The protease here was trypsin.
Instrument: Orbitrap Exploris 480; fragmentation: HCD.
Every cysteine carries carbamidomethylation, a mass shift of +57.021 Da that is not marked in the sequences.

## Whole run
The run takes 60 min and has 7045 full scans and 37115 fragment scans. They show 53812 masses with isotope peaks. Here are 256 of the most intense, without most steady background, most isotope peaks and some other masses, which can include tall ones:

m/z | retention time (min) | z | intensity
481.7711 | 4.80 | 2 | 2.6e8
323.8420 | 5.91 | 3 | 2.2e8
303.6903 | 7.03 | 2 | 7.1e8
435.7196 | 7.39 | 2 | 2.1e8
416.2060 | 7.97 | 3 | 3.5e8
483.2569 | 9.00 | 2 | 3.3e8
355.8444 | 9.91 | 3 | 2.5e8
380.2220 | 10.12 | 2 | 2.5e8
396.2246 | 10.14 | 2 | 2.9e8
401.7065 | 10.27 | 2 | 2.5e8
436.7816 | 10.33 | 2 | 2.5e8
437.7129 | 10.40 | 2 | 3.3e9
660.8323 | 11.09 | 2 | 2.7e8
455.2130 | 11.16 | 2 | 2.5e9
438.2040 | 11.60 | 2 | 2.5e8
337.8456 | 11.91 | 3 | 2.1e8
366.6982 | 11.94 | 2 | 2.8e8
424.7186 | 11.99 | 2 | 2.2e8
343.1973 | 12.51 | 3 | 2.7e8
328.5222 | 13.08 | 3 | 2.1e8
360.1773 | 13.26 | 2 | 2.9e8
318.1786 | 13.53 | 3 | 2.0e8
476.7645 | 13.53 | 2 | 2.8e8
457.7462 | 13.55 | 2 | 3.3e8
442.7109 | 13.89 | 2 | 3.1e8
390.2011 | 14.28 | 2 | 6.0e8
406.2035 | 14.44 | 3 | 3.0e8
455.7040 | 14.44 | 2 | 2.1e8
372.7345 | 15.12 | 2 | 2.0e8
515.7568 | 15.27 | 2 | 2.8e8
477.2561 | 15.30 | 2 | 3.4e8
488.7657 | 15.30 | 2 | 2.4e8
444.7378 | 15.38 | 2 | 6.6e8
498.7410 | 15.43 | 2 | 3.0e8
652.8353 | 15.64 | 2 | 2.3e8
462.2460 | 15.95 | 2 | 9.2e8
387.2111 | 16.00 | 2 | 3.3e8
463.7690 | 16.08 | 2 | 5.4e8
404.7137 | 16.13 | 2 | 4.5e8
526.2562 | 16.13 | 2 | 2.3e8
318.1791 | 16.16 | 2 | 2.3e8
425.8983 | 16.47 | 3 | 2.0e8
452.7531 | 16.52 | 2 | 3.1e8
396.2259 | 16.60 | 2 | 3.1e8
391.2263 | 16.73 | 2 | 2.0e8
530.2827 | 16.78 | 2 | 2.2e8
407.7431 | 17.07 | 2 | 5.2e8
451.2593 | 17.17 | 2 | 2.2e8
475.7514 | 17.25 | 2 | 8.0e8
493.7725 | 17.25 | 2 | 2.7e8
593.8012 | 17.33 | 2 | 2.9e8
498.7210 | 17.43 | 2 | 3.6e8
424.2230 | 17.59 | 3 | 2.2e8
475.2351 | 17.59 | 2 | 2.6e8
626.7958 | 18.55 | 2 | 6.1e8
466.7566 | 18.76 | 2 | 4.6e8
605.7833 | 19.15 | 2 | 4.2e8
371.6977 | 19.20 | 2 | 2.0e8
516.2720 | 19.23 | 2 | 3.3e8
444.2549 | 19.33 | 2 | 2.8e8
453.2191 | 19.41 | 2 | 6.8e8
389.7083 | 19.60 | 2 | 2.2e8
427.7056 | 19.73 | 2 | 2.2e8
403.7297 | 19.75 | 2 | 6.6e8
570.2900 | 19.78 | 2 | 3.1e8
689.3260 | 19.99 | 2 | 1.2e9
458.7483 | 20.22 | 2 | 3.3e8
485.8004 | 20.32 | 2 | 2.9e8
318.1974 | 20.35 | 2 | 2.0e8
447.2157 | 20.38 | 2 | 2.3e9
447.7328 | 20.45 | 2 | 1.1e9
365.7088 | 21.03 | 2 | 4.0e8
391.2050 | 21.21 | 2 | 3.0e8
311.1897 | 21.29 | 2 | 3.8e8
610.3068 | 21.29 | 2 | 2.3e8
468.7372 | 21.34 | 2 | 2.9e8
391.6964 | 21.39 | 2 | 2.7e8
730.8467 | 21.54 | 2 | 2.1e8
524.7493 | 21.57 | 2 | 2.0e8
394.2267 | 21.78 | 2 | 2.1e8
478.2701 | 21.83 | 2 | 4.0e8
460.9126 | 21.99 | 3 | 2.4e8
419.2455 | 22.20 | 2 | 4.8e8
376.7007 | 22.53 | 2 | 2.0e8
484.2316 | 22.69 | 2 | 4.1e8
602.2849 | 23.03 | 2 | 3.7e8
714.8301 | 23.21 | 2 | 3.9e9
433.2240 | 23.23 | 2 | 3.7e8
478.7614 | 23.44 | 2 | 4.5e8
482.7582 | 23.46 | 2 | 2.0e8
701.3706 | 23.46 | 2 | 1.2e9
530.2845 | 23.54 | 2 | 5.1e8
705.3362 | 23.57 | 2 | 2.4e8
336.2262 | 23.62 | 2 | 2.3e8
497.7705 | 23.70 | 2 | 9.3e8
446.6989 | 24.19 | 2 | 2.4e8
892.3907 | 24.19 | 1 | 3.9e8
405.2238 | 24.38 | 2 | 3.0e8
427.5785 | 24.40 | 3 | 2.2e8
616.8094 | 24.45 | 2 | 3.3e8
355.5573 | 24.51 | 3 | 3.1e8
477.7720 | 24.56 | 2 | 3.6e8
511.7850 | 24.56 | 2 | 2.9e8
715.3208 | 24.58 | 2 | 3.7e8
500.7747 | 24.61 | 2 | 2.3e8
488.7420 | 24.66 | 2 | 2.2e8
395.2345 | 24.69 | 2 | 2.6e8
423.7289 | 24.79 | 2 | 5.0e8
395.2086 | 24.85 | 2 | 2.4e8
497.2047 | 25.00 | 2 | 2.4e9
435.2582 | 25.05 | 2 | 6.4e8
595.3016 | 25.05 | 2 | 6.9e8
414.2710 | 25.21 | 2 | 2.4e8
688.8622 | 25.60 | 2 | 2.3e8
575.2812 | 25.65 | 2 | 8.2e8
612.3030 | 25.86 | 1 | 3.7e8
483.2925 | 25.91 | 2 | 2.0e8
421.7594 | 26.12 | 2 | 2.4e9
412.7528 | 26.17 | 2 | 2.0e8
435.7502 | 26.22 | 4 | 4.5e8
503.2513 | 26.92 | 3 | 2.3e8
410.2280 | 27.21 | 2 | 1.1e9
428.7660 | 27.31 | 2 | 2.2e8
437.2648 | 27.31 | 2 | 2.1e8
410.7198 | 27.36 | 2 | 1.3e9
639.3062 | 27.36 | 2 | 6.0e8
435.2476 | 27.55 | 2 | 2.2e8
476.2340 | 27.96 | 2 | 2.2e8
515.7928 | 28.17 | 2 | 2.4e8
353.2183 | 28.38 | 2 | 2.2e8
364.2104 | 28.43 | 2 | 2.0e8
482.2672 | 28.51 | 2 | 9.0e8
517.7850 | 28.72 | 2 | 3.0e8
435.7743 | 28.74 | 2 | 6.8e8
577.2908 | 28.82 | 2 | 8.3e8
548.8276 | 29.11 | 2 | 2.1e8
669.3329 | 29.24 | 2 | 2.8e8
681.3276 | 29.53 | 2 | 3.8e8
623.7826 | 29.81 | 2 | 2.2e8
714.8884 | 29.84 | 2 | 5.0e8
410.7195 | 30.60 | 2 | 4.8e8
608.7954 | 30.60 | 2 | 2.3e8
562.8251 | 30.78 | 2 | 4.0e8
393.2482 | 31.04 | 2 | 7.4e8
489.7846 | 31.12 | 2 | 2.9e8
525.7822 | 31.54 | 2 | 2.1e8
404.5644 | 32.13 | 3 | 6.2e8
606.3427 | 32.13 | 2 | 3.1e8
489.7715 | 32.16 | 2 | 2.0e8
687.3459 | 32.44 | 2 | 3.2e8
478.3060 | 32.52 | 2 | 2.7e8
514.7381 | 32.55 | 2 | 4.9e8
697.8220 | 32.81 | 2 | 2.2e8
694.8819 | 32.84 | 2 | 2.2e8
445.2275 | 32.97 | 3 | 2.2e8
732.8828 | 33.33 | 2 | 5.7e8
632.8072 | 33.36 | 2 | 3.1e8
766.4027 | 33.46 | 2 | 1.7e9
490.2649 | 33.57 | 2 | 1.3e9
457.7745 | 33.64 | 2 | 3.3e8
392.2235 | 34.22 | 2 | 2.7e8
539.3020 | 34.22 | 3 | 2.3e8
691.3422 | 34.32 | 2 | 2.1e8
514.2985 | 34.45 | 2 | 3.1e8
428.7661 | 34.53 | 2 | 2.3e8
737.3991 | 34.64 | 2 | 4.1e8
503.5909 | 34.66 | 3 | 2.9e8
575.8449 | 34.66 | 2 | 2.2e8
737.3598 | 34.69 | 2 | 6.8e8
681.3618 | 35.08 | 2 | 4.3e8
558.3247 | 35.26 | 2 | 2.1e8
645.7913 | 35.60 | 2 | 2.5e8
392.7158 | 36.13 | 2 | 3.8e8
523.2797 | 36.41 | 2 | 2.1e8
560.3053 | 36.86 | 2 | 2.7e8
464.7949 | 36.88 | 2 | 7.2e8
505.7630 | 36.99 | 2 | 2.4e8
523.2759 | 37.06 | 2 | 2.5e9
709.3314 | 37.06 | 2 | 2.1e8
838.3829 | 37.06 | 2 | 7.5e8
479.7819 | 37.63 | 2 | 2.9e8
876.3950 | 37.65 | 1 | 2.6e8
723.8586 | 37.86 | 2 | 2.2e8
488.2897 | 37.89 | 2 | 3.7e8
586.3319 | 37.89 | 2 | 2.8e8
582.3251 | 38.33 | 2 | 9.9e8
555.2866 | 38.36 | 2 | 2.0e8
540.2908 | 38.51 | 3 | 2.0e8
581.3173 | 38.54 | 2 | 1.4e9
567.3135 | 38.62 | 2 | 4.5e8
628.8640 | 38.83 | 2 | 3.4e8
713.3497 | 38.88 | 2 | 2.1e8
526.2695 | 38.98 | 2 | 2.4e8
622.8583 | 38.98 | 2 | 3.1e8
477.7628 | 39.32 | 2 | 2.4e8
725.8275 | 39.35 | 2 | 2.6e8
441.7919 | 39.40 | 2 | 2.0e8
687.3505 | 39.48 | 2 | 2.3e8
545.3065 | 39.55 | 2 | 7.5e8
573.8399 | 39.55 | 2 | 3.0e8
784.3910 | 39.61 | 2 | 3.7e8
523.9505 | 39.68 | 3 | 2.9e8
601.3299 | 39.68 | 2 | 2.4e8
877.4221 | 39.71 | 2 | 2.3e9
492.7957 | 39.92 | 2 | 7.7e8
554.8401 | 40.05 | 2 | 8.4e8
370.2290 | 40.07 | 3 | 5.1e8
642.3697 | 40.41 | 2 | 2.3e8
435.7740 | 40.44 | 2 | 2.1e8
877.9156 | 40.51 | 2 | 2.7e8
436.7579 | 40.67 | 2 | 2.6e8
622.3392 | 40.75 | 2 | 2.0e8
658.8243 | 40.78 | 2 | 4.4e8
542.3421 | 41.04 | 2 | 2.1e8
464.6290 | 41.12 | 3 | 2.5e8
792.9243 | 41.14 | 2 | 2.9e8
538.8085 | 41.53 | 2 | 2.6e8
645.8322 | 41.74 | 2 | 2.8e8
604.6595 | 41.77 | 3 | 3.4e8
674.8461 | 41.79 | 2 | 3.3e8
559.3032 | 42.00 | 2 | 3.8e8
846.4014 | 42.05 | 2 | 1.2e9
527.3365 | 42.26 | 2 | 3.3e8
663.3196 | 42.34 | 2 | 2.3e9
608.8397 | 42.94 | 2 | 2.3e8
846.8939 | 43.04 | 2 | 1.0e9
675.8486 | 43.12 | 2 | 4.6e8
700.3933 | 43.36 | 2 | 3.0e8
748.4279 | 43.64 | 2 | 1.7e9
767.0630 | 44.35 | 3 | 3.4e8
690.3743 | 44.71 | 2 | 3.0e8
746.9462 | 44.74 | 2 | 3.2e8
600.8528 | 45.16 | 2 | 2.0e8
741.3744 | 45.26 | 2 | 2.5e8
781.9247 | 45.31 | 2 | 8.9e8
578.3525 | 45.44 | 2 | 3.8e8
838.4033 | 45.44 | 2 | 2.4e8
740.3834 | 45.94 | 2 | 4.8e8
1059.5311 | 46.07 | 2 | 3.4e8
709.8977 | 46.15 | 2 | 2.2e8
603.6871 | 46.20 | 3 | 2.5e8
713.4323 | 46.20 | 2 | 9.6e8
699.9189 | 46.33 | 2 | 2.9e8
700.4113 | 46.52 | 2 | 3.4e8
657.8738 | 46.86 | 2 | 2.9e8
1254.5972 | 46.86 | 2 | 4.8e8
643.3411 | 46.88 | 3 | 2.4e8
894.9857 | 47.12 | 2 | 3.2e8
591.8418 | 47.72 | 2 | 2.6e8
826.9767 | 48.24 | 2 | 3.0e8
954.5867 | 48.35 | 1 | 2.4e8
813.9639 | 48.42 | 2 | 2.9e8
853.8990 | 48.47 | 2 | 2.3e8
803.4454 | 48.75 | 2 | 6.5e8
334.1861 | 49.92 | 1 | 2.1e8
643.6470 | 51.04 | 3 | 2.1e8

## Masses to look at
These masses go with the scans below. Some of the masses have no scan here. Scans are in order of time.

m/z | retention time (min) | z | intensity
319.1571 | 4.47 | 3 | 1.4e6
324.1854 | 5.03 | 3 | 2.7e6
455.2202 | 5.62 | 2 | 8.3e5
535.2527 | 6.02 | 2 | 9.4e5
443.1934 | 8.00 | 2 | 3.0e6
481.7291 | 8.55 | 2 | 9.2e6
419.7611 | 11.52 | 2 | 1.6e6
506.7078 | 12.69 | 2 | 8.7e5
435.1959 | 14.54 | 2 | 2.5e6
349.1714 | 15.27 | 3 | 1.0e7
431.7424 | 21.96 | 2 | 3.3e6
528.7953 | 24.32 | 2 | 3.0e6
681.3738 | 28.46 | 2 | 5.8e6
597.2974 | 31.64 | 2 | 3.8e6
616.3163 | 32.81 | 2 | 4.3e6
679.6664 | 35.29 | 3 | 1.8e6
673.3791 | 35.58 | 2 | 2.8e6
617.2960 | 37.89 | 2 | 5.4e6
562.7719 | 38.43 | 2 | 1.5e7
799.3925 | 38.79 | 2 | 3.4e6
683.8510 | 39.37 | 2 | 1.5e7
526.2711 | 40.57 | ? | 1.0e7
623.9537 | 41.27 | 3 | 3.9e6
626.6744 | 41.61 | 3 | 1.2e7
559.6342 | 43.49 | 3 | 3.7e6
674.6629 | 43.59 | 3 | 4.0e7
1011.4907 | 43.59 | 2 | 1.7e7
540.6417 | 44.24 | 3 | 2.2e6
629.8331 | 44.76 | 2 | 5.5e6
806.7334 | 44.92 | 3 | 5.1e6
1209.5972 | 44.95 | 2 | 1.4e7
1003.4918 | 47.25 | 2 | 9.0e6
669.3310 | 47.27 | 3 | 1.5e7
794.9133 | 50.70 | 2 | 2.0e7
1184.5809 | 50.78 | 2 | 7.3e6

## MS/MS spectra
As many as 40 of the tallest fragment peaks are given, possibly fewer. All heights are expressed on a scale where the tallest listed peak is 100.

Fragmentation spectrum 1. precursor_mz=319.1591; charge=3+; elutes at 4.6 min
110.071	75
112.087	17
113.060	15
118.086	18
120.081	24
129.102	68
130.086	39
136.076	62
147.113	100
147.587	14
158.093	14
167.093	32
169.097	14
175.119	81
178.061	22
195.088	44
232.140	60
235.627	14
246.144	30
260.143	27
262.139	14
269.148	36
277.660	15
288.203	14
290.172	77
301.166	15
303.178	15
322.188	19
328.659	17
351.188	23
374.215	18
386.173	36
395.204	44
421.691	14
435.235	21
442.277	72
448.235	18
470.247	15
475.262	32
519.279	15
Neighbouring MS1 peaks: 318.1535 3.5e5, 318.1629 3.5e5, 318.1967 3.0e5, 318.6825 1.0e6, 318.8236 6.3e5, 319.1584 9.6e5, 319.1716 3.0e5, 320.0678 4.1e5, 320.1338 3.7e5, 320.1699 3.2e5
Fragment annotation: none
Candidates: no peptide assigned

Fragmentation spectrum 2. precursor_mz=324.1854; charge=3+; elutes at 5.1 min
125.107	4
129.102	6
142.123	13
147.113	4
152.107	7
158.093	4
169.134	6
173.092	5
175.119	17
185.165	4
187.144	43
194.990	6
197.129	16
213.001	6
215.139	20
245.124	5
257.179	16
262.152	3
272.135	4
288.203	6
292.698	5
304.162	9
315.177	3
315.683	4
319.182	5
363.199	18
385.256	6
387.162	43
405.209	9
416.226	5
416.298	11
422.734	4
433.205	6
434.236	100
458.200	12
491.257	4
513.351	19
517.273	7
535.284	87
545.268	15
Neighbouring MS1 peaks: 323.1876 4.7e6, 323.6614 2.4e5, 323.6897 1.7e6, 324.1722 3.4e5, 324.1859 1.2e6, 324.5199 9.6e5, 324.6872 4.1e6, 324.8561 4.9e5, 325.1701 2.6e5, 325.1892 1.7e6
Fragment annotation:
mz,ion
147.113,y1 +K
416.298,y3 +LR
513.351,y4 +P
257.179,y4++
292.698,y5++ +A
272.135,b2 +RD
387.162,b3 +D
458.200,b4 +A
129.102,y1-H2O
Candidates:
1) RDDAPLRK (99%)

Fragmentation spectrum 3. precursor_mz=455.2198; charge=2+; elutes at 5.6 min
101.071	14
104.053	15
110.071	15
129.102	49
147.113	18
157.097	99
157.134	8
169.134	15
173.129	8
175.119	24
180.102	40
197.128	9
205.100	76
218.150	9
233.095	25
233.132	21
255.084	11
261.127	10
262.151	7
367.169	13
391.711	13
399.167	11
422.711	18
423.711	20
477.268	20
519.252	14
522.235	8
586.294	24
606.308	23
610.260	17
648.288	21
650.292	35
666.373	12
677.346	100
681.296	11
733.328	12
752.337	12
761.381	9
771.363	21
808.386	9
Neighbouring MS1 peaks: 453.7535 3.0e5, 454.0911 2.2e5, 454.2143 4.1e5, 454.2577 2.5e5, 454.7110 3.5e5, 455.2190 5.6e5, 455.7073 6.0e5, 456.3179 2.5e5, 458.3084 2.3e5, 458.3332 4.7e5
Fragment annotation:
mz,ion
147.113,y1 +K
218.150,y2 +A
477.268,y5 +GTT
606.308,y6 +E
677.346,y7 +A
808.386,y8 +M
233.095,b2 +TM
129.102,y1-H2O
205.100,a2
104.053,immonium M
Candidates:
1) TMAEGTTAK (99%)

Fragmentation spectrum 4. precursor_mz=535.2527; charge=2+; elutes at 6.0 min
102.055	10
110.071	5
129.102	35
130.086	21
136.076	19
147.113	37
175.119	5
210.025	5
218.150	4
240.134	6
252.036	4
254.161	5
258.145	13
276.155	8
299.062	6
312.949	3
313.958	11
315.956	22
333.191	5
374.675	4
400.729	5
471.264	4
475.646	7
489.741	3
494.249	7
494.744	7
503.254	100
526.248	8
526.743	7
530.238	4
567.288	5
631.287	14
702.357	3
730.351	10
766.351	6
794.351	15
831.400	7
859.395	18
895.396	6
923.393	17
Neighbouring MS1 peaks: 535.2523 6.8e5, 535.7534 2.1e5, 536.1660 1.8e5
Fragment annotation:
mz,ion
147.113,y1 +K
276.155,y2 +E
254.161,b2 +RP
530.238,b4 +EM(ox)
631.287,b5 +T
794.351,b6 +Y
923.393,b7 +E
129.102,y1-H2O
130.086,y1-NH3
258.145,y2-H2O
567.288,b5-CH4SO
730.351,b6-CH4SO
859.395,b7-CH4SO
766.351,a6
895.396,a7
503.254,prec-CH4SO++
526.248,prec-H2O++
526.743,prec-NH3++
102.055,immonium E
136.076,immonium Y
Candidates:
1) RPEM(ox)TYEK (99%)

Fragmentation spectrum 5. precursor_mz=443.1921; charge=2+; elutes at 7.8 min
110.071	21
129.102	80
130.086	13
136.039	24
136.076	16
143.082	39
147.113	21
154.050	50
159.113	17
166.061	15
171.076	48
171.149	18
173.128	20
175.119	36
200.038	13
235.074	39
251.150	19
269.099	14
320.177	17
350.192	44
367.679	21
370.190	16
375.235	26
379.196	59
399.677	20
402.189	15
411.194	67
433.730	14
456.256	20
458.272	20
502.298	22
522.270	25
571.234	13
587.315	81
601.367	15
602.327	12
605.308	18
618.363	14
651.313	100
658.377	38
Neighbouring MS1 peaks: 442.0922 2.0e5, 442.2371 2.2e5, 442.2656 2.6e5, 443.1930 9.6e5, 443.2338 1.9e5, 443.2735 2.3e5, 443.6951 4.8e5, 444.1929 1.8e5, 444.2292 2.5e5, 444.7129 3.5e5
Fragment annotation:
mz,ion
175.119,y1 +R
375.235,y3 +SL
522.270,y4 +M(ox)
651.313,y5 +E
399.677,y6++ +M(ox)
235.074,b2 +SM(ox)
458.272,y4-CH4SO
587.315,y5-CH4SO
367.679,y6-CH4SO++
171.076,b2-CH4SO
411.194,prec-CH4SO++
Candidates:
1) SM(ox)EM(ox)SLR (99%)

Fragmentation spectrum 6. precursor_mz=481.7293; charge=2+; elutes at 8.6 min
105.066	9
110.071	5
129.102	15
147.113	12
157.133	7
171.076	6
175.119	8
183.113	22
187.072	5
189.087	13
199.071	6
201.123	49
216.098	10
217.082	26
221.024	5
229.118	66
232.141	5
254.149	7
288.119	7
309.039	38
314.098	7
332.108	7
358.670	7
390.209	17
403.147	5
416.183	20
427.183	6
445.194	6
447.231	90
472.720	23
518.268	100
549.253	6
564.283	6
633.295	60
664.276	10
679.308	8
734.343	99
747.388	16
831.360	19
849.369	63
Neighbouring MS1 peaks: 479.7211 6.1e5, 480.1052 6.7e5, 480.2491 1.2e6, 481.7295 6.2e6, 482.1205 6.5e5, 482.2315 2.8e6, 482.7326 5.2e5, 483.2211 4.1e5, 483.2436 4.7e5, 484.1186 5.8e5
Fragment annotation:
mz,ion
175.119,y1 +R
232.141,y2 +G
390.209,y4 +GT
447.231,y5 +G
518.268,y6 +A
633.295,y7 +D
734.343,y8 +T
849.369,y9 +D
229.118,b2 +LD
445.194,b4 +TD
358.670,y8-H2O++
831.360,y9-H2O
416.183,y9-H2O++
427.183,b4-H2O
201.123,a2
472.720,prec-H2O++
187.072,DA internal
189.087,DT-CO internal
199.071,DT-H2O internal
216.098,GGT internal
217.082,DT internal
288.119,TDA internal
314.098,DTD-H2O internal
332.108,DTD internal
403.147,DTDA internal
Candidates:
1) LDTDAGGTGR (99%)

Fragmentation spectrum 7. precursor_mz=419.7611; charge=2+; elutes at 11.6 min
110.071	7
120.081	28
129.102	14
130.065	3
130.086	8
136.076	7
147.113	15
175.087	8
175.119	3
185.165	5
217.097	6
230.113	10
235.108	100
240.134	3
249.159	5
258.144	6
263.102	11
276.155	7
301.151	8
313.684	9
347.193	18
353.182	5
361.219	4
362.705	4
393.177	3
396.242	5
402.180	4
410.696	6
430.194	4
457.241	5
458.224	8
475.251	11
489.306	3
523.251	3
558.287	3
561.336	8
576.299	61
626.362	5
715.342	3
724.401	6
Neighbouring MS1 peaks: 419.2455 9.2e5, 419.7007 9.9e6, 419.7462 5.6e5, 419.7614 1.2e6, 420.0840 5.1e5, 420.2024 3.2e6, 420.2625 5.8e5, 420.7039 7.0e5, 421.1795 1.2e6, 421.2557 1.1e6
Fragment annotation:
mz,ion
147.113,y1 +K
489.306,y5
626.362,y6 +H
313.684,y6++
129.102,y1-H2O
130.086,y1-NH3
258.144,y3-NH3
361.219,y7-H2O++
185.165,a2
110.071,immonium H
Candidates:
1) VLHTLAGK (90%)

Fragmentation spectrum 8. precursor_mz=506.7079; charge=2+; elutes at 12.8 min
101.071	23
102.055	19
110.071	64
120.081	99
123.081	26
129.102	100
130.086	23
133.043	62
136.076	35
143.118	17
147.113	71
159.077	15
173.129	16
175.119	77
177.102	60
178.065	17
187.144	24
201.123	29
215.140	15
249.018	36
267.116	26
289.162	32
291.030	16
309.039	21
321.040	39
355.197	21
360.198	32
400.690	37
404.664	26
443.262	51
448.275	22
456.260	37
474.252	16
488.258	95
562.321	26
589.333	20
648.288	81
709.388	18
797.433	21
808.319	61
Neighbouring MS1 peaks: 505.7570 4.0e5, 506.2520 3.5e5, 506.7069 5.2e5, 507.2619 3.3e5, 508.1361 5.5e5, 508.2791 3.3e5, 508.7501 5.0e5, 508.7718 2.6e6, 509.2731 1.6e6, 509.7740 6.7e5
Fragment annotation:
mz,ion
175.119,y1 +R
360.198,y4 +GGA
488.258,y6 +GA
648.288,y7 +C
808.319,y8 +C
404.664,y8++
177.102,a2
120.081,immonium F
133.043,immonium C(cam)
Candidates:
1) GFCCGAGGAR (99%)

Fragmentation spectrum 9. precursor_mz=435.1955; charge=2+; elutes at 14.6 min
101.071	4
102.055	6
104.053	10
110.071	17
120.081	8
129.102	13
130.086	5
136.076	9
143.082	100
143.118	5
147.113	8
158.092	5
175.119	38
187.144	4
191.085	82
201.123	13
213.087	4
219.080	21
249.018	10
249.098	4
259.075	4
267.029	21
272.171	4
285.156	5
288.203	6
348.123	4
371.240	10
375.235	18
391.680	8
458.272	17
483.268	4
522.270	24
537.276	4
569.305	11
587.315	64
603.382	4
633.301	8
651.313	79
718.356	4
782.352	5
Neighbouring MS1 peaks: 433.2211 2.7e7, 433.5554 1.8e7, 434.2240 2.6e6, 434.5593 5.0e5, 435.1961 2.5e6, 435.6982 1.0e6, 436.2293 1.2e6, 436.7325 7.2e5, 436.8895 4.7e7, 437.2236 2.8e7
Compared with scan 5, the neutral mass is about 15.99 Da lighter. Recurring here: scan 5's y1, y3, y4 and y5. Shifted by that mass, divided by the ion's charge: scan 5's b2 to 219.080, y6++ to 391.680.
Fragment annotation:
mz,ion
175.119,y1 +R
288.203,y2 +L
375.235,y3 +S
522.270,y4 +M(ox)
651.313,y5 +E
782.352,y6 +M
391.680,y6++
219.080,b2 +SM
348.123,b3 +E
158.092,y1-NH3
458.272,y4-CH4SO
587.315,y5-CH4SO
633.301,y5-H2O
718.356,y6-CH4SO
191.085,a2
201.123,SL internal
102.055,immonium E
104.053,immonium M
Candidates:
1) SMEM(ox)SLR (99%)

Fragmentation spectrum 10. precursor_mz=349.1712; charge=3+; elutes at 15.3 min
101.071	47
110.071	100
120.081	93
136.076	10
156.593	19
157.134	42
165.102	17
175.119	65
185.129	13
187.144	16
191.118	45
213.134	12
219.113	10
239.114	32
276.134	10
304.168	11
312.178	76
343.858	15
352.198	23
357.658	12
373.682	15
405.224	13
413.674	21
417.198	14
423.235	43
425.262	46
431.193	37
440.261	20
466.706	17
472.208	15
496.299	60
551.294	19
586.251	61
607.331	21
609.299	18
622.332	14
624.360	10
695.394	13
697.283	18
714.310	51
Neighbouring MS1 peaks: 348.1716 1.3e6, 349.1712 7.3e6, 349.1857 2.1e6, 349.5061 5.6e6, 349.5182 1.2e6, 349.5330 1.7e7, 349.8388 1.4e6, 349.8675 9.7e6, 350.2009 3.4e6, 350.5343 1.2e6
Fragment annotation:
mz,ion
175.119,y1 +R
312.178,y2 +H
156.593,y2++
472.208,y3 +C
586.251,y4 +N
714.310,y5 +Q
357.658,y5++
431.193,y6++ +F
466.706,y7++ +A
185.129,b2 +LA
697.283,y5-NH3
157.134,a2
191.118,AF-CO internal
219.113,AF internal
276.134,FQ internal
101.071,immonium Q
110.071,immonium H
120.081,immonium F
Candidates:
1) LAFQNCHR (99%)
Probable second peptide in the scan: HTLAQALHR, charge 3, m/z 349.53; its peaks: b2 239.114, b3 352.198, b4 423.235, y3 425.262, y4 496.299, b5 551.294, b6 622.332, y5 624.360, y6 695.394

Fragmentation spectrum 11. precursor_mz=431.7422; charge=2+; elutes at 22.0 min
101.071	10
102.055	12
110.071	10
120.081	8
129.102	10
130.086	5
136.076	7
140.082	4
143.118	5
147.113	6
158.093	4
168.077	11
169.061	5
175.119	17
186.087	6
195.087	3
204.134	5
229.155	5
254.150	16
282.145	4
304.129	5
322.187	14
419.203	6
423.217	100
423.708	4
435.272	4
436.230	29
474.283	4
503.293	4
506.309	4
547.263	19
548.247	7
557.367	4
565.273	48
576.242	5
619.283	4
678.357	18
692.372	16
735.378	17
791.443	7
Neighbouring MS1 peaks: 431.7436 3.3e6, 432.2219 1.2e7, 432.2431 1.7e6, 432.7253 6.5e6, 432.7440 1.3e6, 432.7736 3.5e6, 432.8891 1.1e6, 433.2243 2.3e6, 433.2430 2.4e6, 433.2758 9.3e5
Fragment annotation:
mz,ion
175.119,y1 +R
322.187,y2 +F
565.273,y5 +ADG
678.357,y6 +L
791.443,y7 +L
158.093,y1-NH3
547.263,y5-H2O
548.247,y5-NH3
120.081,immonium F
Candidates:
1) ALLADGFR (90%)

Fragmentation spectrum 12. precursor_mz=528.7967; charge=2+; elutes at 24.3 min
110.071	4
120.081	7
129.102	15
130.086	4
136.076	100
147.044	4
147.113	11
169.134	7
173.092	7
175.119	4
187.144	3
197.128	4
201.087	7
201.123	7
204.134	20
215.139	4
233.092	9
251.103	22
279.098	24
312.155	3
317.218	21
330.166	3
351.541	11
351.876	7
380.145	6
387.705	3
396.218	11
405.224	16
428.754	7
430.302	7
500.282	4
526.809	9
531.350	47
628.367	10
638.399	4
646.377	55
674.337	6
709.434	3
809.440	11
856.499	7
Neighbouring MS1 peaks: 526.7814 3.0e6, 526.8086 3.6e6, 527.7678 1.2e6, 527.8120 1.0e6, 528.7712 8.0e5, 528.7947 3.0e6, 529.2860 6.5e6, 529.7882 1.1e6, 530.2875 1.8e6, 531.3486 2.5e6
Fragment annotation:
mz,ion
147.113,y1 +K
638.399,y6
709.434,y7 +A
856.499,y8 +F
428.754,y8++
201.087,b2 +AE
129.102,y1-H2O
130.086,y1-NH3
201.123,y2-NH3
173.092,a2
110.071,immonium H
120.081,immonium F
Candidates:
1) AEFAHIVAAK (75%)

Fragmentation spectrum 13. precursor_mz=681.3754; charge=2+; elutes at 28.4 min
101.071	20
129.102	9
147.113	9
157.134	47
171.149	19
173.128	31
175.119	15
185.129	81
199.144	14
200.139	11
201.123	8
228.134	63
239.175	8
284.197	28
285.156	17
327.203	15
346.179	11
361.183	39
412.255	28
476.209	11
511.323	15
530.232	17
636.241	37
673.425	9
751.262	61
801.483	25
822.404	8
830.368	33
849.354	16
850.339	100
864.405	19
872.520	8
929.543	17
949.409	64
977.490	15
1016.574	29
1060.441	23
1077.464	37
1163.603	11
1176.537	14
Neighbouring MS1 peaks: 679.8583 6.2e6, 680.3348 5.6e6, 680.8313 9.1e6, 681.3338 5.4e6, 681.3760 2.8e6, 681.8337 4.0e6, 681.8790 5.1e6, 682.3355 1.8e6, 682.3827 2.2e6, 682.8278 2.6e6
Fragment annotation:
mz,ion
147.113,y1 +K
673.425,y7
801.483,y9 +GA
872.520,y10 +A
929.543,y11 +G
1016.574,y12 +S
1163.603,y13 +M(ox)
199.144,b2 +VV
346.179,b3 +M(ox)
129.102,y1-H2O
171.149,a2
Candidates:
1) VVM(ox)SGAGAAGTAILK (90%)

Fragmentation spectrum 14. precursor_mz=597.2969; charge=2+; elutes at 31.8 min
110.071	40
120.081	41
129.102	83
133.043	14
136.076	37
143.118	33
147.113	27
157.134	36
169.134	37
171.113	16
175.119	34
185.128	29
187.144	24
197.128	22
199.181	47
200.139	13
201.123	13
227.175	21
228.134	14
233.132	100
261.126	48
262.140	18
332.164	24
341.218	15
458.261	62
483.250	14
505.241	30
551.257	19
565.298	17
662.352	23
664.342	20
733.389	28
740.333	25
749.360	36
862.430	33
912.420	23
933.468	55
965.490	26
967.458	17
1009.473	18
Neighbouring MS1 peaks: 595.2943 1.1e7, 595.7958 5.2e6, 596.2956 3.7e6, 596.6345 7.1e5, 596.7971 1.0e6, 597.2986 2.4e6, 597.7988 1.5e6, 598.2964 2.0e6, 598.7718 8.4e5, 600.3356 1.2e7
Fragment annotation:
mz,ion
147.113,y1 +K
262.140,y2 +D
458.261,y4 +PV
662.352,y6 +GF
733.389,y7 +A
862.430,y8 +E
933.468,y9 +A
261.126,b2 +M(ox)L
332.164,b3 +A
129.102,y1-H2O
197.128,b2-CH4SO
233.132,a2
565.298,prec-CH4SO++
120.081,immonium F
Candidates:
1) M(ox)LAEAGFPVDK (99%)

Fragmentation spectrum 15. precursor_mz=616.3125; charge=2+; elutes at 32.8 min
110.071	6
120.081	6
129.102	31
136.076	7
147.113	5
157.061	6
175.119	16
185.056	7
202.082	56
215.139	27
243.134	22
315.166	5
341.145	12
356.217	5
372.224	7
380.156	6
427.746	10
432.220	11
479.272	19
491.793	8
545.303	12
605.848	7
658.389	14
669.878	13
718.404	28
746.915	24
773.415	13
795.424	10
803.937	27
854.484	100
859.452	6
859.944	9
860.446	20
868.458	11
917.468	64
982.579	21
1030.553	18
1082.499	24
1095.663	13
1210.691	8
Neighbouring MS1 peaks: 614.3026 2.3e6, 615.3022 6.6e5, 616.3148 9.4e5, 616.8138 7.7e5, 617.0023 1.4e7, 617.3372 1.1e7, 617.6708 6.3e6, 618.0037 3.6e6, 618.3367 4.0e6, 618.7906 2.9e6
Fragment annotation:
mz,ion
175.119,y1 +R
432.220,y3 +QE
545.303,y4 +I
658.389,y5 +L
773.415,y6 +D
860.446,y7 +S
917.468,y8 +G
1030.553,y9 +L
202.082,b2 +SN
315.166,b3 +L
185.056,b2-NH3
Candidates:
1) SNLGSDLIQER (90%)

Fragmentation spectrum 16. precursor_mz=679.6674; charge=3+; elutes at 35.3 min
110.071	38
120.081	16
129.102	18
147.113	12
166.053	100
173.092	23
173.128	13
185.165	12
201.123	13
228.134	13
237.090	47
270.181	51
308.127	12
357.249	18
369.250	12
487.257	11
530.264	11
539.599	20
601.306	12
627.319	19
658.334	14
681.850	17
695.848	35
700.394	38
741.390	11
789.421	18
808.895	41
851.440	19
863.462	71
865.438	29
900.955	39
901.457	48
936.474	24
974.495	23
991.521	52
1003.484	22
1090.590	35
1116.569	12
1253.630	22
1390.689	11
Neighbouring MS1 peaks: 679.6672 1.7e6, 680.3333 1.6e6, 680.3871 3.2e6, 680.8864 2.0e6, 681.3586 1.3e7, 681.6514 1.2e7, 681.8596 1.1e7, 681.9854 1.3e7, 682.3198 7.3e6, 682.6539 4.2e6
Fragment annotation:
mz,ion
166.053,y1 +M(ox)
237.090,y2 +A
308.127,y3 +A
741.390,b7
1003.484,b9 +FD
1116.569,b10 +L
1253.630,b11 +H
627.319,b11++
1390.689,b12 +H
695.848,b12++
808.895,b14++ +PE
865.438,b15++ +I
900.955,b16++ +A
936.474,b17++ +A
173.092,y2-CH4SO
658.334,prec-CH4SO+++
110.071,immonium H
120.081,immonium F
901.457,b16++ 13C
Candidates:
1) IRSESPAFDLHHPEIAAM(ox) (99%)

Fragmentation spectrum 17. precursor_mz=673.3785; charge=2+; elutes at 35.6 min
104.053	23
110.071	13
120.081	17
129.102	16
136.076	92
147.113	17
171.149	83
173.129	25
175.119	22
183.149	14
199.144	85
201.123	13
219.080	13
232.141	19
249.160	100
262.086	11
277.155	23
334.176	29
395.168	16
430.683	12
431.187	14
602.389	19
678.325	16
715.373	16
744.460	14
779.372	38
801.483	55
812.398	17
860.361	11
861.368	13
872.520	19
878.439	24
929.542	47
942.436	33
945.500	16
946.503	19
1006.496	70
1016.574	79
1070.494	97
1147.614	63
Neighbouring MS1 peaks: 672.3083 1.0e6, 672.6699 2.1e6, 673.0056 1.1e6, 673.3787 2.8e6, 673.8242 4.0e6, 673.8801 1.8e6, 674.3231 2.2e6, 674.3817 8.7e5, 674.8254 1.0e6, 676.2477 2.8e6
Compared with scan 13, the neutral mass is about 15.99 Da lighter. Shared peaks include that scan's b2, y1, y9, y10, y11 and y12. Shifted by that mass: that scan's y13 to 1147.614.
Fragment annotation:
mz,ion
147.113,y1 +K
602.389,y6
744.460,y8 +AA
801.483,y9 +G
872.520,y10 +A
929.542,y11 +G
1016.574,y12 +S
1147.614,y13 +M
199.144,b2 +VV
129.102,y1-H2O
171.149,a2
104.053,immonium M
Candidates:
1) VVMSGAGAAGTAILK (99%)
Probable second peptide in the scan: YIGAYTALM(ox)DGR, charge 2, m/z 673.83; its peaks: y1 175.119, y2 232.141, b2 277.155, b3 334.176, y6 678.325, y7 779.372, y8 942.436, y10 1070.494

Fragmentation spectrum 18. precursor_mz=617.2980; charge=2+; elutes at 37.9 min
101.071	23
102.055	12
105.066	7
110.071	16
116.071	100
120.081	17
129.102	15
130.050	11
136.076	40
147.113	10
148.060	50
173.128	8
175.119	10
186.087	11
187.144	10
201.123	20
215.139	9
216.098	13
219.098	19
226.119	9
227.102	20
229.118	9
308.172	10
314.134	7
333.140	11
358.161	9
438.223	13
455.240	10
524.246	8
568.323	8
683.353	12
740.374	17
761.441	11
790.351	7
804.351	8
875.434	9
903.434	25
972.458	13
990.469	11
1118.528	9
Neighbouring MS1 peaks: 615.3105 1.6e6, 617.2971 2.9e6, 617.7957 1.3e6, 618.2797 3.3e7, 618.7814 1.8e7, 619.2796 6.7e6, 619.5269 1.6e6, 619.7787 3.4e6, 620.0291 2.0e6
Fragment annotation:
mz,ion
116.071,y1 +P
308.172,b3 +IGH
455.240,b4 +F
568.323,b5 +L
683.353,b6 +D
740.374,b7 +G
903.434,b8 +Y
990.469,b9 +S
1118.528,b10 +Q
226.119,y2-H2O
227.102,y2-NH3
314.134,y3-NH3
972.458,b9-H2O
201.123,LD-CO internal
216.098,SQ internal
229.118,LD internal
101.071,immonium Q
110.071,immonium H
120.081,immonium F
136.076,immonium Y
Candidates:
1) IGHFLDGYSQP (99%)

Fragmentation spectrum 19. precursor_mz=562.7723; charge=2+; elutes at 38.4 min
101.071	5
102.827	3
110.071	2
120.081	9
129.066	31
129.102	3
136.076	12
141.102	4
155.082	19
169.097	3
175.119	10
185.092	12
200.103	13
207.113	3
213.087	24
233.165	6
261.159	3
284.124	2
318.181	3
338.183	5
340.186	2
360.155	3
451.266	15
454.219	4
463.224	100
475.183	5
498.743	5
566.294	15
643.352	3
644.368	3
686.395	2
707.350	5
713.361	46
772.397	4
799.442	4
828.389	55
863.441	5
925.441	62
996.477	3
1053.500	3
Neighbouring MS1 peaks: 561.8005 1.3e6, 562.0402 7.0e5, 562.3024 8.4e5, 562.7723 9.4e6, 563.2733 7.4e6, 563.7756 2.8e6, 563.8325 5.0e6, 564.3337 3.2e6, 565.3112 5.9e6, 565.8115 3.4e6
Fragment annotation:
mz,ion
175.119,y1 +R
338.183,y2 +Y
451.266,y3 +L
566.294,y4 +D
713.361,y5 +F
828.389,y6 +D
925.441,y7 +P
463.224,y7++
996.477,y8 +A
498.743,y8++
1053.500,y9 +G
129.066,b2 +AG
200.103,b3 +A
454.219,y7-H2O++
101.071,a2
141.102,AP-CO internal
169.097,AP internal
185.092,PD-CO internal
213.087,PD internal
284.124,APD internal
360.155,PDF internal
475.183,PDFD internal
120.081,immonium F
136.076,immonium Y
Candidates:
1) AGAPDFDLYR (99%)

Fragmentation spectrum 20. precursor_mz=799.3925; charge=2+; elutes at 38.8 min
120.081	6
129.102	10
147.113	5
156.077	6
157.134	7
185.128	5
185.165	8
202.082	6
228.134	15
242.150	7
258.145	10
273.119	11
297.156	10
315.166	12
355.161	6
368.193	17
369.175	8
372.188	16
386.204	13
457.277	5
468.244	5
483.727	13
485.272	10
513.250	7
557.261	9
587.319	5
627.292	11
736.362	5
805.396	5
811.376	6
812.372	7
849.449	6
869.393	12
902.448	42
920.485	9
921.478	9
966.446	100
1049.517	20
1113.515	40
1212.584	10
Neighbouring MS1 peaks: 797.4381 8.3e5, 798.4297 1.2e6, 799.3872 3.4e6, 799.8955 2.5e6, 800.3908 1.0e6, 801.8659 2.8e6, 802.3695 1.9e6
Fragment annotation:
mz,ion
156.077,y1 +H
513.250,y4 +PLM(ox)
627.292,y6 +GG
812.372,y8 +GQ
869.393,y9 +G
966.446,y10 +P
483.727,y10++
1113.515,y11 +F
557.261,y11++
1212.584,y12 +V
228.134,b2 +LN
315.166,b3 +S
386.204,b4 +A
485.272,b5 +V
805.396,y9-CH4SO
902.448,y10-CH4SO
1049.517,y11-CH4SO
297.156,b3-H2O
368.193,b4-H2O
369.175,b4-NH3
468.244,b5-NH3
457.277,a5
202.082,NS internal
258.145,SAV internal
273.119,NSA internal
372.188,NSAV internal
120.081,immonium F
Candidates:
1) LNSAVFPGGQGGPLM(ox)H (99%)

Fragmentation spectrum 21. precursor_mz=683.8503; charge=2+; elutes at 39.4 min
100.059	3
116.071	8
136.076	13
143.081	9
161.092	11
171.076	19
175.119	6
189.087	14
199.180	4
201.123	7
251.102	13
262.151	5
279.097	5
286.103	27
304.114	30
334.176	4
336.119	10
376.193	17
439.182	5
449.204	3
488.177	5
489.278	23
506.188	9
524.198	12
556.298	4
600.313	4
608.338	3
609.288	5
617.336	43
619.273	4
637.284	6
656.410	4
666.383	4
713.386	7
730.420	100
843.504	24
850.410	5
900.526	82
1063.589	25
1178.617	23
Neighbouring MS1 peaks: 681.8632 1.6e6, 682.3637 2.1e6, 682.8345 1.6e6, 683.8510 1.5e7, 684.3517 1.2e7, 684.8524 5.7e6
Fragment annotation:
mz,ion
175.119,y1 +R
262.151,y2 +S
376.193,y3 +N
489.278,y4 +I
617.336,y5 +Q
730.420,y6 +L
843.504,y7 +I
900.526,y8 +G
1063.589,y9 +Y
1178.617,y10 +D
189.087,b2 +ST
304.114,b3 +D
524.198,b5 +YG
637.284,b6 +I
600.313,y5-NH3
171.076,b2-H2O
286.103,b3-H2O
506.188,b5-H2O
619.273,b6-H2O
161.092,a2
609.288,a6
251.102,DY-CO internal
279.097,DY internal
334.176,YGI internal
336.119,DYG internal
449.204,DYGI internal
136.076,immonium Y
Candidates:
1) STDYGILQINSR (99%)

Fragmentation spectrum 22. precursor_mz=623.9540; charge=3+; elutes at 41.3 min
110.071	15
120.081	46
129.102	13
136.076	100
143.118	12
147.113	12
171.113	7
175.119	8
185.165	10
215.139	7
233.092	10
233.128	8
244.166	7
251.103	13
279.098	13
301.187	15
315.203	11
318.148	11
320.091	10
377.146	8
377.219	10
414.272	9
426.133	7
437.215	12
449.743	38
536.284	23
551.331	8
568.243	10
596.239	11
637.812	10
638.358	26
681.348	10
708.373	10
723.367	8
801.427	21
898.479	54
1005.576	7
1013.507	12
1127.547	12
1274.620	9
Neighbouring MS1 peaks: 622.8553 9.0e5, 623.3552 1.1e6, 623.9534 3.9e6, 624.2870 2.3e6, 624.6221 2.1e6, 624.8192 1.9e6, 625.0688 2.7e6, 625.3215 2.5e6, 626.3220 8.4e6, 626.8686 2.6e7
Fragment annotation:
mz,ion
147.113,y1 +K
244.166,y2 +P
301.187,y3 +G
414.272,y4 +L
551.331,y5 +H
638.358,y6 +S
801.427,y7 +Y
898.479,y8 +P
449.743,y8++
1013.507,y9 +D
1127.547,y10 +N
1274.620,y11 +F
637.812,y11++
279.098,b2 +YD
426.133,b3 +M(ox)
596.239,b5 +GL
129.102,y1-H2O
251.103,a2
568.243,a5
143.118,GL-CO internal
171.113,GL internal
318.148,M(ox)GL internal
320.091,DM(ox)G internal
377.146,FND internal
110.071,immonium H
120.081,immonium F
136.076,immonium Y
Candidates:
1) YDM(ox)GLFNDPYSHLGPK (99%)

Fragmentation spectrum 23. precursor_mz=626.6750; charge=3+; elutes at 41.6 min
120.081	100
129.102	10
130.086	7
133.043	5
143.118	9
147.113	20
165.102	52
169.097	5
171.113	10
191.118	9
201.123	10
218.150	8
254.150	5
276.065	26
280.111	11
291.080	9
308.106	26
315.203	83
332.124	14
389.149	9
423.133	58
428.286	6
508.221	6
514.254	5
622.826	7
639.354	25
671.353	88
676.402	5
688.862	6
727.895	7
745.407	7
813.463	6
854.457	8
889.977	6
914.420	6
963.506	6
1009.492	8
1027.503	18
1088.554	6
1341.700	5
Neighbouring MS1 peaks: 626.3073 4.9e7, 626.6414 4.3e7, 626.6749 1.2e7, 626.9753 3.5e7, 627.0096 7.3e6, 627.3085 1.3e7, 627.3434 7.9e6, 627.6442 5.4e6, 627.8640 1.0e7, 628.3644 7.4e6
Fragment annotation:
mz,ion
147.113,y1 +K
688.862,y12++
745.407,y13++ +I
854.457,y15++ +AF
889.977,y16++ +A
171.113,b2 +VA
129.102,y1-H2O
130.086,y1-NH3
143.118,a2
120.081,immonium F
Candidates:
1) VAAFINAPSRDEVIFTK (90%)
Probable second peptide in the scan: FCDLPGVM(ox)QHFTIPAK, charge 3, m/z 626.31; its peaks: y2 218.150, b2 308.106, y3 315.203, b3 423.133, y4 428.286, y6 676.402, y7 813.463, y9 1088.554, y12 1341.700

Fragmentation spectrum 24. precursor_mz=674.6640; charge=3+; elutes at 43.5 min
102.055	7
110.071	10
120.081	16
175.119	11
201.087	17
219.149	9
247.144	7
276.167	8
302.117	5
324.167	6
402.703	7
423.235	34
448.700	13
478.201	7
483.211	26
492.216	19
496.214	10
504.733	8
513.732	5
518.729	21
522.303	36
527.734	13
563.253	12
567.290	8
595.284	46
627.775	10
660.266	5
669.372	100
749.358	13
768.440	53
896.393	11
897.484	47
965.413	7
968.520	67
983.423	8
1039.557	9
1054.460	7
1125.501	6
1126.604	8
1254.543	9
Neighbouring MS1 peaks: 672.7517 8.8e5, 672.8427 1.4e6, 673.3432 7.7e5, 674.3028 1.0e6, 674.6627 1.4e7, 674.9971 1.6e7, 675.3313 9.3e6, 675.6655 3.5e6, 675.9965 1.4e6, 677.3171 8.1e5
Fragment annotation:
mz,ion
175.119,y1 +R
276.167,y2 +T
423.235,y3 +F
522.303,y4 +V
669.372,y5 +F
768.440,y6 +V
897.484,y7 +E
968.520,y8 +A
1039.557,y9 +A
496.214,b5
595.284,b6 +V
749.358,b8 +PG
896.393,b9 +M(ox)
448.700,b9++
983.423,b10 +S
492.216,b10++
1054.460,b11 +A
527.734,b11++
1125.501,b12 +A
563.253,b12++
1254.543,b13 +E
627.775,b13++
478.201,b5-H2O
965.413,b10-H2O
483.211,b10-H2O++
518.729,b11-H2O++
567.290,a6
201.087,AE internal
219.149,VF-CO internal
247.144,VF internal
302.117,PGM(ox) internal
324.167,VSH internal
102.055,immonium E
110.071,immonium H
120.081,immonium F
Candidates:
1) GDVSHVPGM(ox)SAAEVFVFTR (99%)

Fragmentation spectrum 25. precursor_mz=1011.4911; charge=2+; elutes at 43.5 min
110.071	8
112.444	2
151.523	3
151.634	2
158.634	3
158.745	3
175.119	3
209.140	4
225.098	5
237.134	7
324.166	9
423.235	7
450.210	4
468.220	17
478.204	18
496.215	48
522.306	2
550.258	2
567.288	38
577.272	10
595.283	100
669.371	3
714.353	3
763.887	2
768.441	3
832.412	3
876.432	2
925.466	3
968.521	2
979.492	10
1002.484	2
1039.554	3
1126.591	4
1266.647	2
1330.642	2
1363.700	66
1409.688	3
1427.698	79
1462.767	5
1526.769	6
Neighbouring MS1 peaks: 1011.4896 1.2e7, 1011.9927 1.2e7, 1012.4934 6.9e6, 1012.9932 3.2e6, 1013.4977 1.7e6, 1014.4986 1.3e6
Same neutral mass as scan 24, in a different charge state and at about the same time. Shared peaks include that scan's b6, y1, y3, y4, y5, y6, y8 and y9.
Fragment annotation:
mz,ion
175.119,y1 +R
423.235,y3 +FT
522.306,y4 +V
669.371,y5 +F
768.441,y6 +V
968.521,y8 +AE
1039.554,y9 +A
1126.591,y10 +S
1330.642,y12 +GM(ox)
1427.698,y13 +P
714.353,y13++
1526.769,y14 +V
763.887,y14++
832.412,y15++ +H
925.466,y17++ +VS
496.215,b5
595.283,b6 +V
1266.647,y12-CH4SO
1363.700,y13-CH4SO
1409.688,y13-H2O
1462.767,y14-CH4SO
478.204,b5-H2O
577.272,b6-H2O
468.220,a5
567.288,a6
979.492,prec-CH4SO++
1002.484,prec-H2O++
209.140,HV-CO internal
225.098,SH internal
237.134,HV internal
324.166,VSH internal
110.071,immonium H
Candidates:
1) GDVSHVPGM(ox)SAAEVFVFTR (99%)

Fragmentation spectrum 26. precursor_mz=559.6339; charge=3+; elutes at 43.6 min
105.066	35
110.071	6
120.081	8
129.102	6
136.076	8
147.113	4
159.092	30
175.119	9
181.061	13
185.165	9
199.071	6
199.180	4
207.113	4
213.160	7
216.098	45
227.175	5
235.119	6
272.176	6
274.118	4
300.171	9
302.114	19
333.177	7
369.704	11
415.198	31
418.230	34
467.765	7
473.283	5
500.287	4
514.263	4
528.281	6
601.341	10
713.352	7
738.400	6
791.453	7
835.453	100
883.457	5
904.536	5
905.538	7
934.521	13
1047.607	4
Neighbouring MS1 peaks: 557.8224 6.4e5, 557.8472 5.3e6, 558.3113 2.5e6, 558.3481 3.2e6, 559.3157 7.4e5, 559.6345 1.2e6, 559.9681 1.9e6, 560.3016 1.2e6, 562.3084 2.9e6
Fragment annotation:
mz,ion
175.119,y1 +R
473.283,y4 +ANL
601.341,y5 +Q
738.400,y6 +H
369.704,y6++
835.453,y7 +P
418.230,y7++
934.521,y8 +V
467.765,y8++
1047.607,y9 +L
216.098,b2 +SQ
199.071,b2-NH3
185.165,LV-CO internal
213.160,LV internal
235.119,PH internal
272.176,WL-CO internal
274.118,DW-CO internal
300.171,WL internal
302.114,DW internal
415.198,LDW internal
514.263,DWLV internal
528.281,LDWL internal
110.071,immonium H
159.092,immonium W
Candidates:
1) SQLDWLVPHQANLR (99%)

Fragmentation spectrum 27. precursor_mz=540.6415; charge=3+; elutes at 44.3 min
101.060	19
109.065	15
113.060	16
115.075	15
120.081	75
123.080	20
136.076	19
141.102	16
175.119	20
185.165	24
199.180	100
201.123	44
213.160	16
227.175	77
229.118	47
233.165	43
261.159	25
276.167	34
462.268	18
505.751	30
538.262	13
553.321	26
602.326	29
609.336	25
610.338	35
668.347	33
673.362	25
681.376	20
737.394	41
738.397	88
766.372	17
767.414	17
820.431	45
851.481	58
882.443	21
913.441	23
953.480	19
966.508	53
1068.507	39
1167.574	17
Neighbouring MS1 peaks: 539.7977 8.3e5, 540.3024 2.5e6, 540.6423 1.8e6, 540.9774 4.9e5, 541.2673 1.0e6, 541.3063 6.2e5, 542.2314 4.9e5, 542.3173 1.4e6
Fragment annotation:
mz,ion
175.119,y1 +R
553.321,y5
668.347,y6 +D
767.414,y7 +V
882.443,y8 +D
953.480,y9 +A
1068.507,y10 +D
1167.574,y11 +V
227.175,b2 +II
199.180,a2
Candidates:
1) IILLVDADVDGAHIR (99%)

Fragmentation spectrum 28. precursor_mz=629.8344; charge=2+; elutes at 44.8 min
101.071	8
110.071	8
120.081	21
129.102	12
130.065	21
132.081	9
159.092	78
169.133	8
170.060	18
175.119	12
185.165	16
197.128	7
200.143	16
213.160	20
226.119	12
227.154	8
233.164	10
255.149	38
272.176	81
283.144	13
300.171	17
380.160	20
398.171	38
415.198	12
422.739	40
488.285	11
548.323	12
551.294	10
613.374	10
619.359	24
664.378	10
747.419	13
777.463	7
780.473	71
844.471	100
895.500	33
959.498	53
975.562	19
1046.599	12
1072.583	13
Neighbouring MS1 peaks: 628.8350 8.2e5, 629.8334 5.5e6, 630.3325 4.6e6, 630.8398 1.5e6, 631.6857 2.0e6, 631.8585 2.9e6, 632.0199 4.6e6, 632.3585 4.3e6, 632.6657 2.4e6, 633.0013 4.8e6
Fragment annotation:
mz,ion
175.119,y1 +R
548.323,y4 +LM(ox)I
619.359,y5 +A
747.419,y6 +Q
844.471,y7 +P
422.739,y7++
959.498,y8 +D
1072.583,y9 +L
300.171,b2 +WL
415.198,b3 +D
780.473,y7-CH4SO
895.500,y8-CH4SO
272.176,a2
226.119,PQ internal
101.071,immonium Q
159.092,immonium W
Candidates:
1) WLDPQALM(ox)IR (99%)

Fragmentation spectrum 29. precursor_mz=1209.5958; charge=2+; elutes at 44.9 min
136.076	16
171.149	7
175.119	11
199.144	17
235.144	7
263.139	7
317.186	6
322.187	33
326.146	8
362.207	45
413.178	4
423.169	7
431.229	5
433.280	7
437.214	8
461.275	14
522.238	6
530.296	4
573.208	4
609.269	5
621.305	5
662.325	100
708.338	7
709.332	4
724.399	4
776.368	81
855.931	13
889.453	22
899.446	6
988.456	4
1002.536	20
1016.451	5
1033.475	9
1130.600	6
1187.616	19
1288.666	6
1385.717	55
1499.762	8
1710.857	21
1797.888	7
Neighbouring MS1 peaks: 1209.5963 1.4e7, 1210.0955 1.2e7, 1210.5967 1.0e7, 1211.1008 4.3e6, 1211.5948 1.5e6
Fragment annotation:
mz,ion
175.119,y1 +R
322.187,y2 +F
437.214,y3 +D
662.325,y5 +PQ
776.368,y6 +N
889.453,y7 +I
1002.536,y8 +L
1130.600,y9 +Q
1187.616,y10 +G
1288.666,y11 +T
1385.717,y12 +P
1499.762,y13 +N
1710.857,y15 +PN
855.931,y15++
1797.888,y16 +S
899.446,y16++
199.144,b2 +VV
362.207,b3 +Y
461.275,b4 +V
621.305,b5 +C
708.338,b6 +S
1033.475,b9 +PNN
1016.451,b9-NH3
171.149,a2
433.280,a4
235.144,VY-CO internal
263.139,VY internal
326.146,PNN internal
413.178,SPNN internal
423.169,YVC internal
522.238,VYVC internal
136.076,immonium Y
Candidates:
1) VVYVCSPNNPTGQLINPQDFR (99%)

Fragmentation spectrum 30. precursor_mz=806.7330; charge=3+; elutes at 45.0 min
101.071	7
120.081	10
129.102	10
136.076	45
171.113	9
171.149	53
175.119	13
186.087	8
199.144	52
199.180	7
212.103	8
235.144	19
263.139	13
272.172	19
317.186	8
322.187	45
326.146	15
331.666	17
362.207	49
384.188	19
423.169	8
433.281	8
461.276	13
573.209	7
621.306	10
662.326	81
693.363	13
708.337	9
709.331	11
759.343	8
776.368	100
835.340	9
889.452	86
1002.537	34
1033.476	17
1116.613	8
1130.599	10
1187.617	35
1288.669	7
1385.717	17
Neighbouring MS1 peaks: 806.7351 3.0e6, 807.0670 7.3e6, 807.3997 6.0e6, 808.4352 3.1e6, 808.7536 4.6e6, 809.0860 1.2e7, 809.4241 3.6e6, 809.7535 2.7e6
The same neutral mass as scan 29, at another charge and at about the same time. Recurring here: that scan's y5, y6, y7, y8, y9, y10, y11 and y12.
Fragment annotation:
mz,ion
175.119,y1 +R
322.187,y2 +F
662.326,y5 +PQD
331.666,y5++
776.368,y6 +N
889.452,y7 +I
1002.537,y8 +L
1130.599,y9 +Q
1187.617,y10 +G
1288.669,y11 +T
1385.717,y12 +P
693.363,y12++
199.144,b2 +VV
362.207,b3 +Y
461.276,b4 +V
621.306,b5 +C
708.337,b6 +S
1033.476,b9 +PNN
759.343,y6-NH3
171.149,a2
433.281,a4
186.087,GQ internal
212.103,PN internal
235.144,VY-CO internal
263.139,VY internal
326.146,PNN internal
384.188,PTGQ internal
423.169,YVC internal
101.071,immonium Q
120.081,immonium F
136.076,immonium Y
Candidates:
1) VVYVCSPNNPTGQLINPQDFR (99%)

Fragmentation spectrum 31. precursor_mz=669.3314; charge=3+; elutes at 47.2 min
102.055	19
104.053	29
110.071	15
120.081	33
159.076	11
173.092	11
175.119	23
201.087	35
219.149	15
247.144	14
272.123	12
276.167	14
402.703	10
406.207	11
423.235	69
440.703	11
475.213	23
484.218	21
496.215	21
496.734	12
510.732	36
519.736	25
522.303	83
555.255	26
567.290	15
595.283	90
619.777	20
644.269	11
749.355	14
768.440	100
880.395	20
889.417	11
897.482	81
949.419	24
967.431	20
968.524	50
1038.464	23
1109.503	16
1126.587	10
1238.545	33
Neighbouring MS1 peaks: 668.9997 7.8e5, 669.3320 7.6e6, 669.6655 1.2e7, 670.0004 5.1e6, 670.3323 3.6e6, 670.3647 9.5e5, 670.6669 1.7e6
Compared with scan 25, the neutral mass is about 16.00 Da lighter. Shared peaks include scan 25's b5, b6, y1, y3, y4, y6, y8 and y10.
Fragment annotation:
mz,ion
175.119,y1 +R
276.167,y2 +T
423.235,y3 +F
522.303,y4 +V
768.440,y6 +VF
897.482,y7 +E
968.524,y8 +A
1126.587,y10 +SA
272.123,b3 +GDV
496.215,b5 +SH
595.283,b6 +V
749.355,b8 +PG
880.395,b9 +M
440.703,b9++
967.431,b10 +S
484.218,b10++
1038.464,b11 +A
519.736,b11++
1109.503,b12 +A
555.255,b12++
1238.545,b13 +E
619.777,b13++
406.207,y3-NH3
949.419,b10-H2O
475.213,b10-H2O++
510.732,b11-H2O++
567.290,a6
159.076,SA internal
173.092,AE-CO internal
201.087,AE internal
219.149,VF-CO internal
247.144,VF internal
102.055,immonium E
104.053,immonium M
110.071,immonium H
120.081,immonium F
Candidates:
1) GDVSHVPGMSAAEVFVFTR (99%)

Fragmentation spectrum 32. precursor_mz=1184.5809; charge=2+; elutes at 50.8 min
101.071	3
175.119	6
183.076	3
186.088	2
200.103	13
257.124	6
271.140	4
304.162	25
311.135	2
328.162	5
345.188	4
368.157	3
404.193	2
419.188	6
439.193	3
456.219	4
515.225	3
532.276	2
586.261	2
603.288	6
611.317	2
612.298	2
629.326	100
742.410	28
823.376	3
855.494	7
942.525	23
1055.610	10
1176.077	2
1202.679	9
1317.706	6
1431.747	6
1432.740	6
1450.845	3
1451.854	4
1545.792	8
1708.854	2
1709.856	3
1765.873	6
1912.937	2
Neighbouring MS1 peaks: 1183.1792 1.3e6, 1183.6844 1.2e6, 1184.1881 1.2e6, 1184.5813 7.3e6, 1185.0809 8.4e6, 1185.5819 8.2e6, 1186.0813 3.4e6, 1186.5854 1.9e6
Fragment annotation:
mz,ion
175.119,y1 +R
304.162,y2 +E
419.188,y3 +D
532.276,y4 +L
629.326,y5 +P
742.410,y6 +L
855.494,y7 +L
942.525,y8 +S
1055.610,y9 +L
1202.679,y10 +F
1317.706,y11 +D
1431.747,y12 +N
1545.792,y13 +N
1708.854,y14 +Y
1765.873,y15 +G
1912.937,y16 +F
200.103,b2 +AQ
271.140,b3 +A
328.162,b4 +G
456.219,b5 +Q
603.288,b6 +F
823.376,b8 +GY
611.317,y5-H2O
612.298,y5-NH3
183.076,b2-NH3
311.135,b4-NH3
439.193,b5-NH3
586.261,b6-NH3
1176.077,prec-NH3++
186.088,GQ internal
257.124,QAG internal
404.193,AGQF internal
101.071,immonium Q
1432.740,y12 13C
1709.856,y14 13C
Candidates:
1) AQAGQFGYNNDFLSLLPLDER (99%)

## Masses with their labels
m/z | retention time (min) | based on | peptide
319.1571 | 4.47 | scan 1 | unassigned
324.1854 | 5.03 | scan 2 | RDDAPLRK
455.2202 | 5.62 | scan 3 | TMAEGTTAK
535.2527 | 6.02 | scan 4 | RPEM(ox)TYEK
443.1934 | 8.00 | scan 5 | SM(ox)EM(ox)SLR
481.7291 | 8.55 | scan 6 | LDTDAGGTGR
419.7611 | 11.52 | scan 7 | VLHTLAGK
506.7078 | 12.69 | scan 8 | GFCCGAGGAR
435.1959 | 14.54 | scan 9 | SMEM(ox)SLR
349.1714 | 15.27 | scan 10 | LAFQNCHR
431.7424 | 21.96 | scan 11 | ALLADGFR
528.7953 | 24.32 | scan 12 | AEFAHIVAAK (uncertain)
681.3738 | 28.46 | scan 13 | VVM(ox)SGAGAAGTAILK
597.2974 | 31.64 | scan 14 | M(ox)LAEAGFPVDK
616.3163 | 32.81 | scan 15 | SNLGSDLIQER
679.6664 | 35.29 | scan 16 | IRSESPAFDLHHPEIAAM(ox)
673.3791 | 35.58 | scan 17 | VVMSGAGAAGTAILK
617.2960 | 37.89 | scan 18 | IGHFLDGYSQP
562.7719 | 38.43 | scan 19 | AGAPDFDLYR
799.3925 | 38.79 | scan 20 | LNSAVFPGGQGGPLM(ox)H
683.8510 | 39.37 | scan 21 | STDYGILQINSR
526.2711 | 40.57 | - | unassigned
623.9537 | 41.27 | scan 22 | YDM(ox)GLFNDPYSHLGPK
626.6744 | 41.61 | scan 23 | VAAFINAPSRDEVIFTK
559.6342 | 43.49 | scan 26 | SQLDWLVPHQANLR
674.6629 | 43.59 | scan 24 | GDVSHVPGM(ox)SAAEVFVFTR
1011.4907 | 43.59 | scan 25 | GDVSHVPGM(ox)SAAEVFVFTR
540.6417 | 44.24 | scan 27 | IILLVDADVDGAHIR
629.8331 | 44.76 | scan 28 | WLDPQALM(ox)IR
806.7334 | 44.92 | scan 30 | VVYVCSPNNPTGQLINPQDFR
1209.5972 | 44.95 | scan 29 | VVYVCSPNNPTGQLINPQDFR
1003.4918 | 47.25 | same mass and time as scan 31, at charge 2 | GDVSHVPGMSAAEVFVFTR
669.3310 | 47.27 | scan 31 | GDVSHVPGMSAAEVFVFTR
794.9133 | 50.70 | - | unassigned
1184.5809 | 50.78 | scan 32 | AQAGQFGYNNDFLSLLPLDER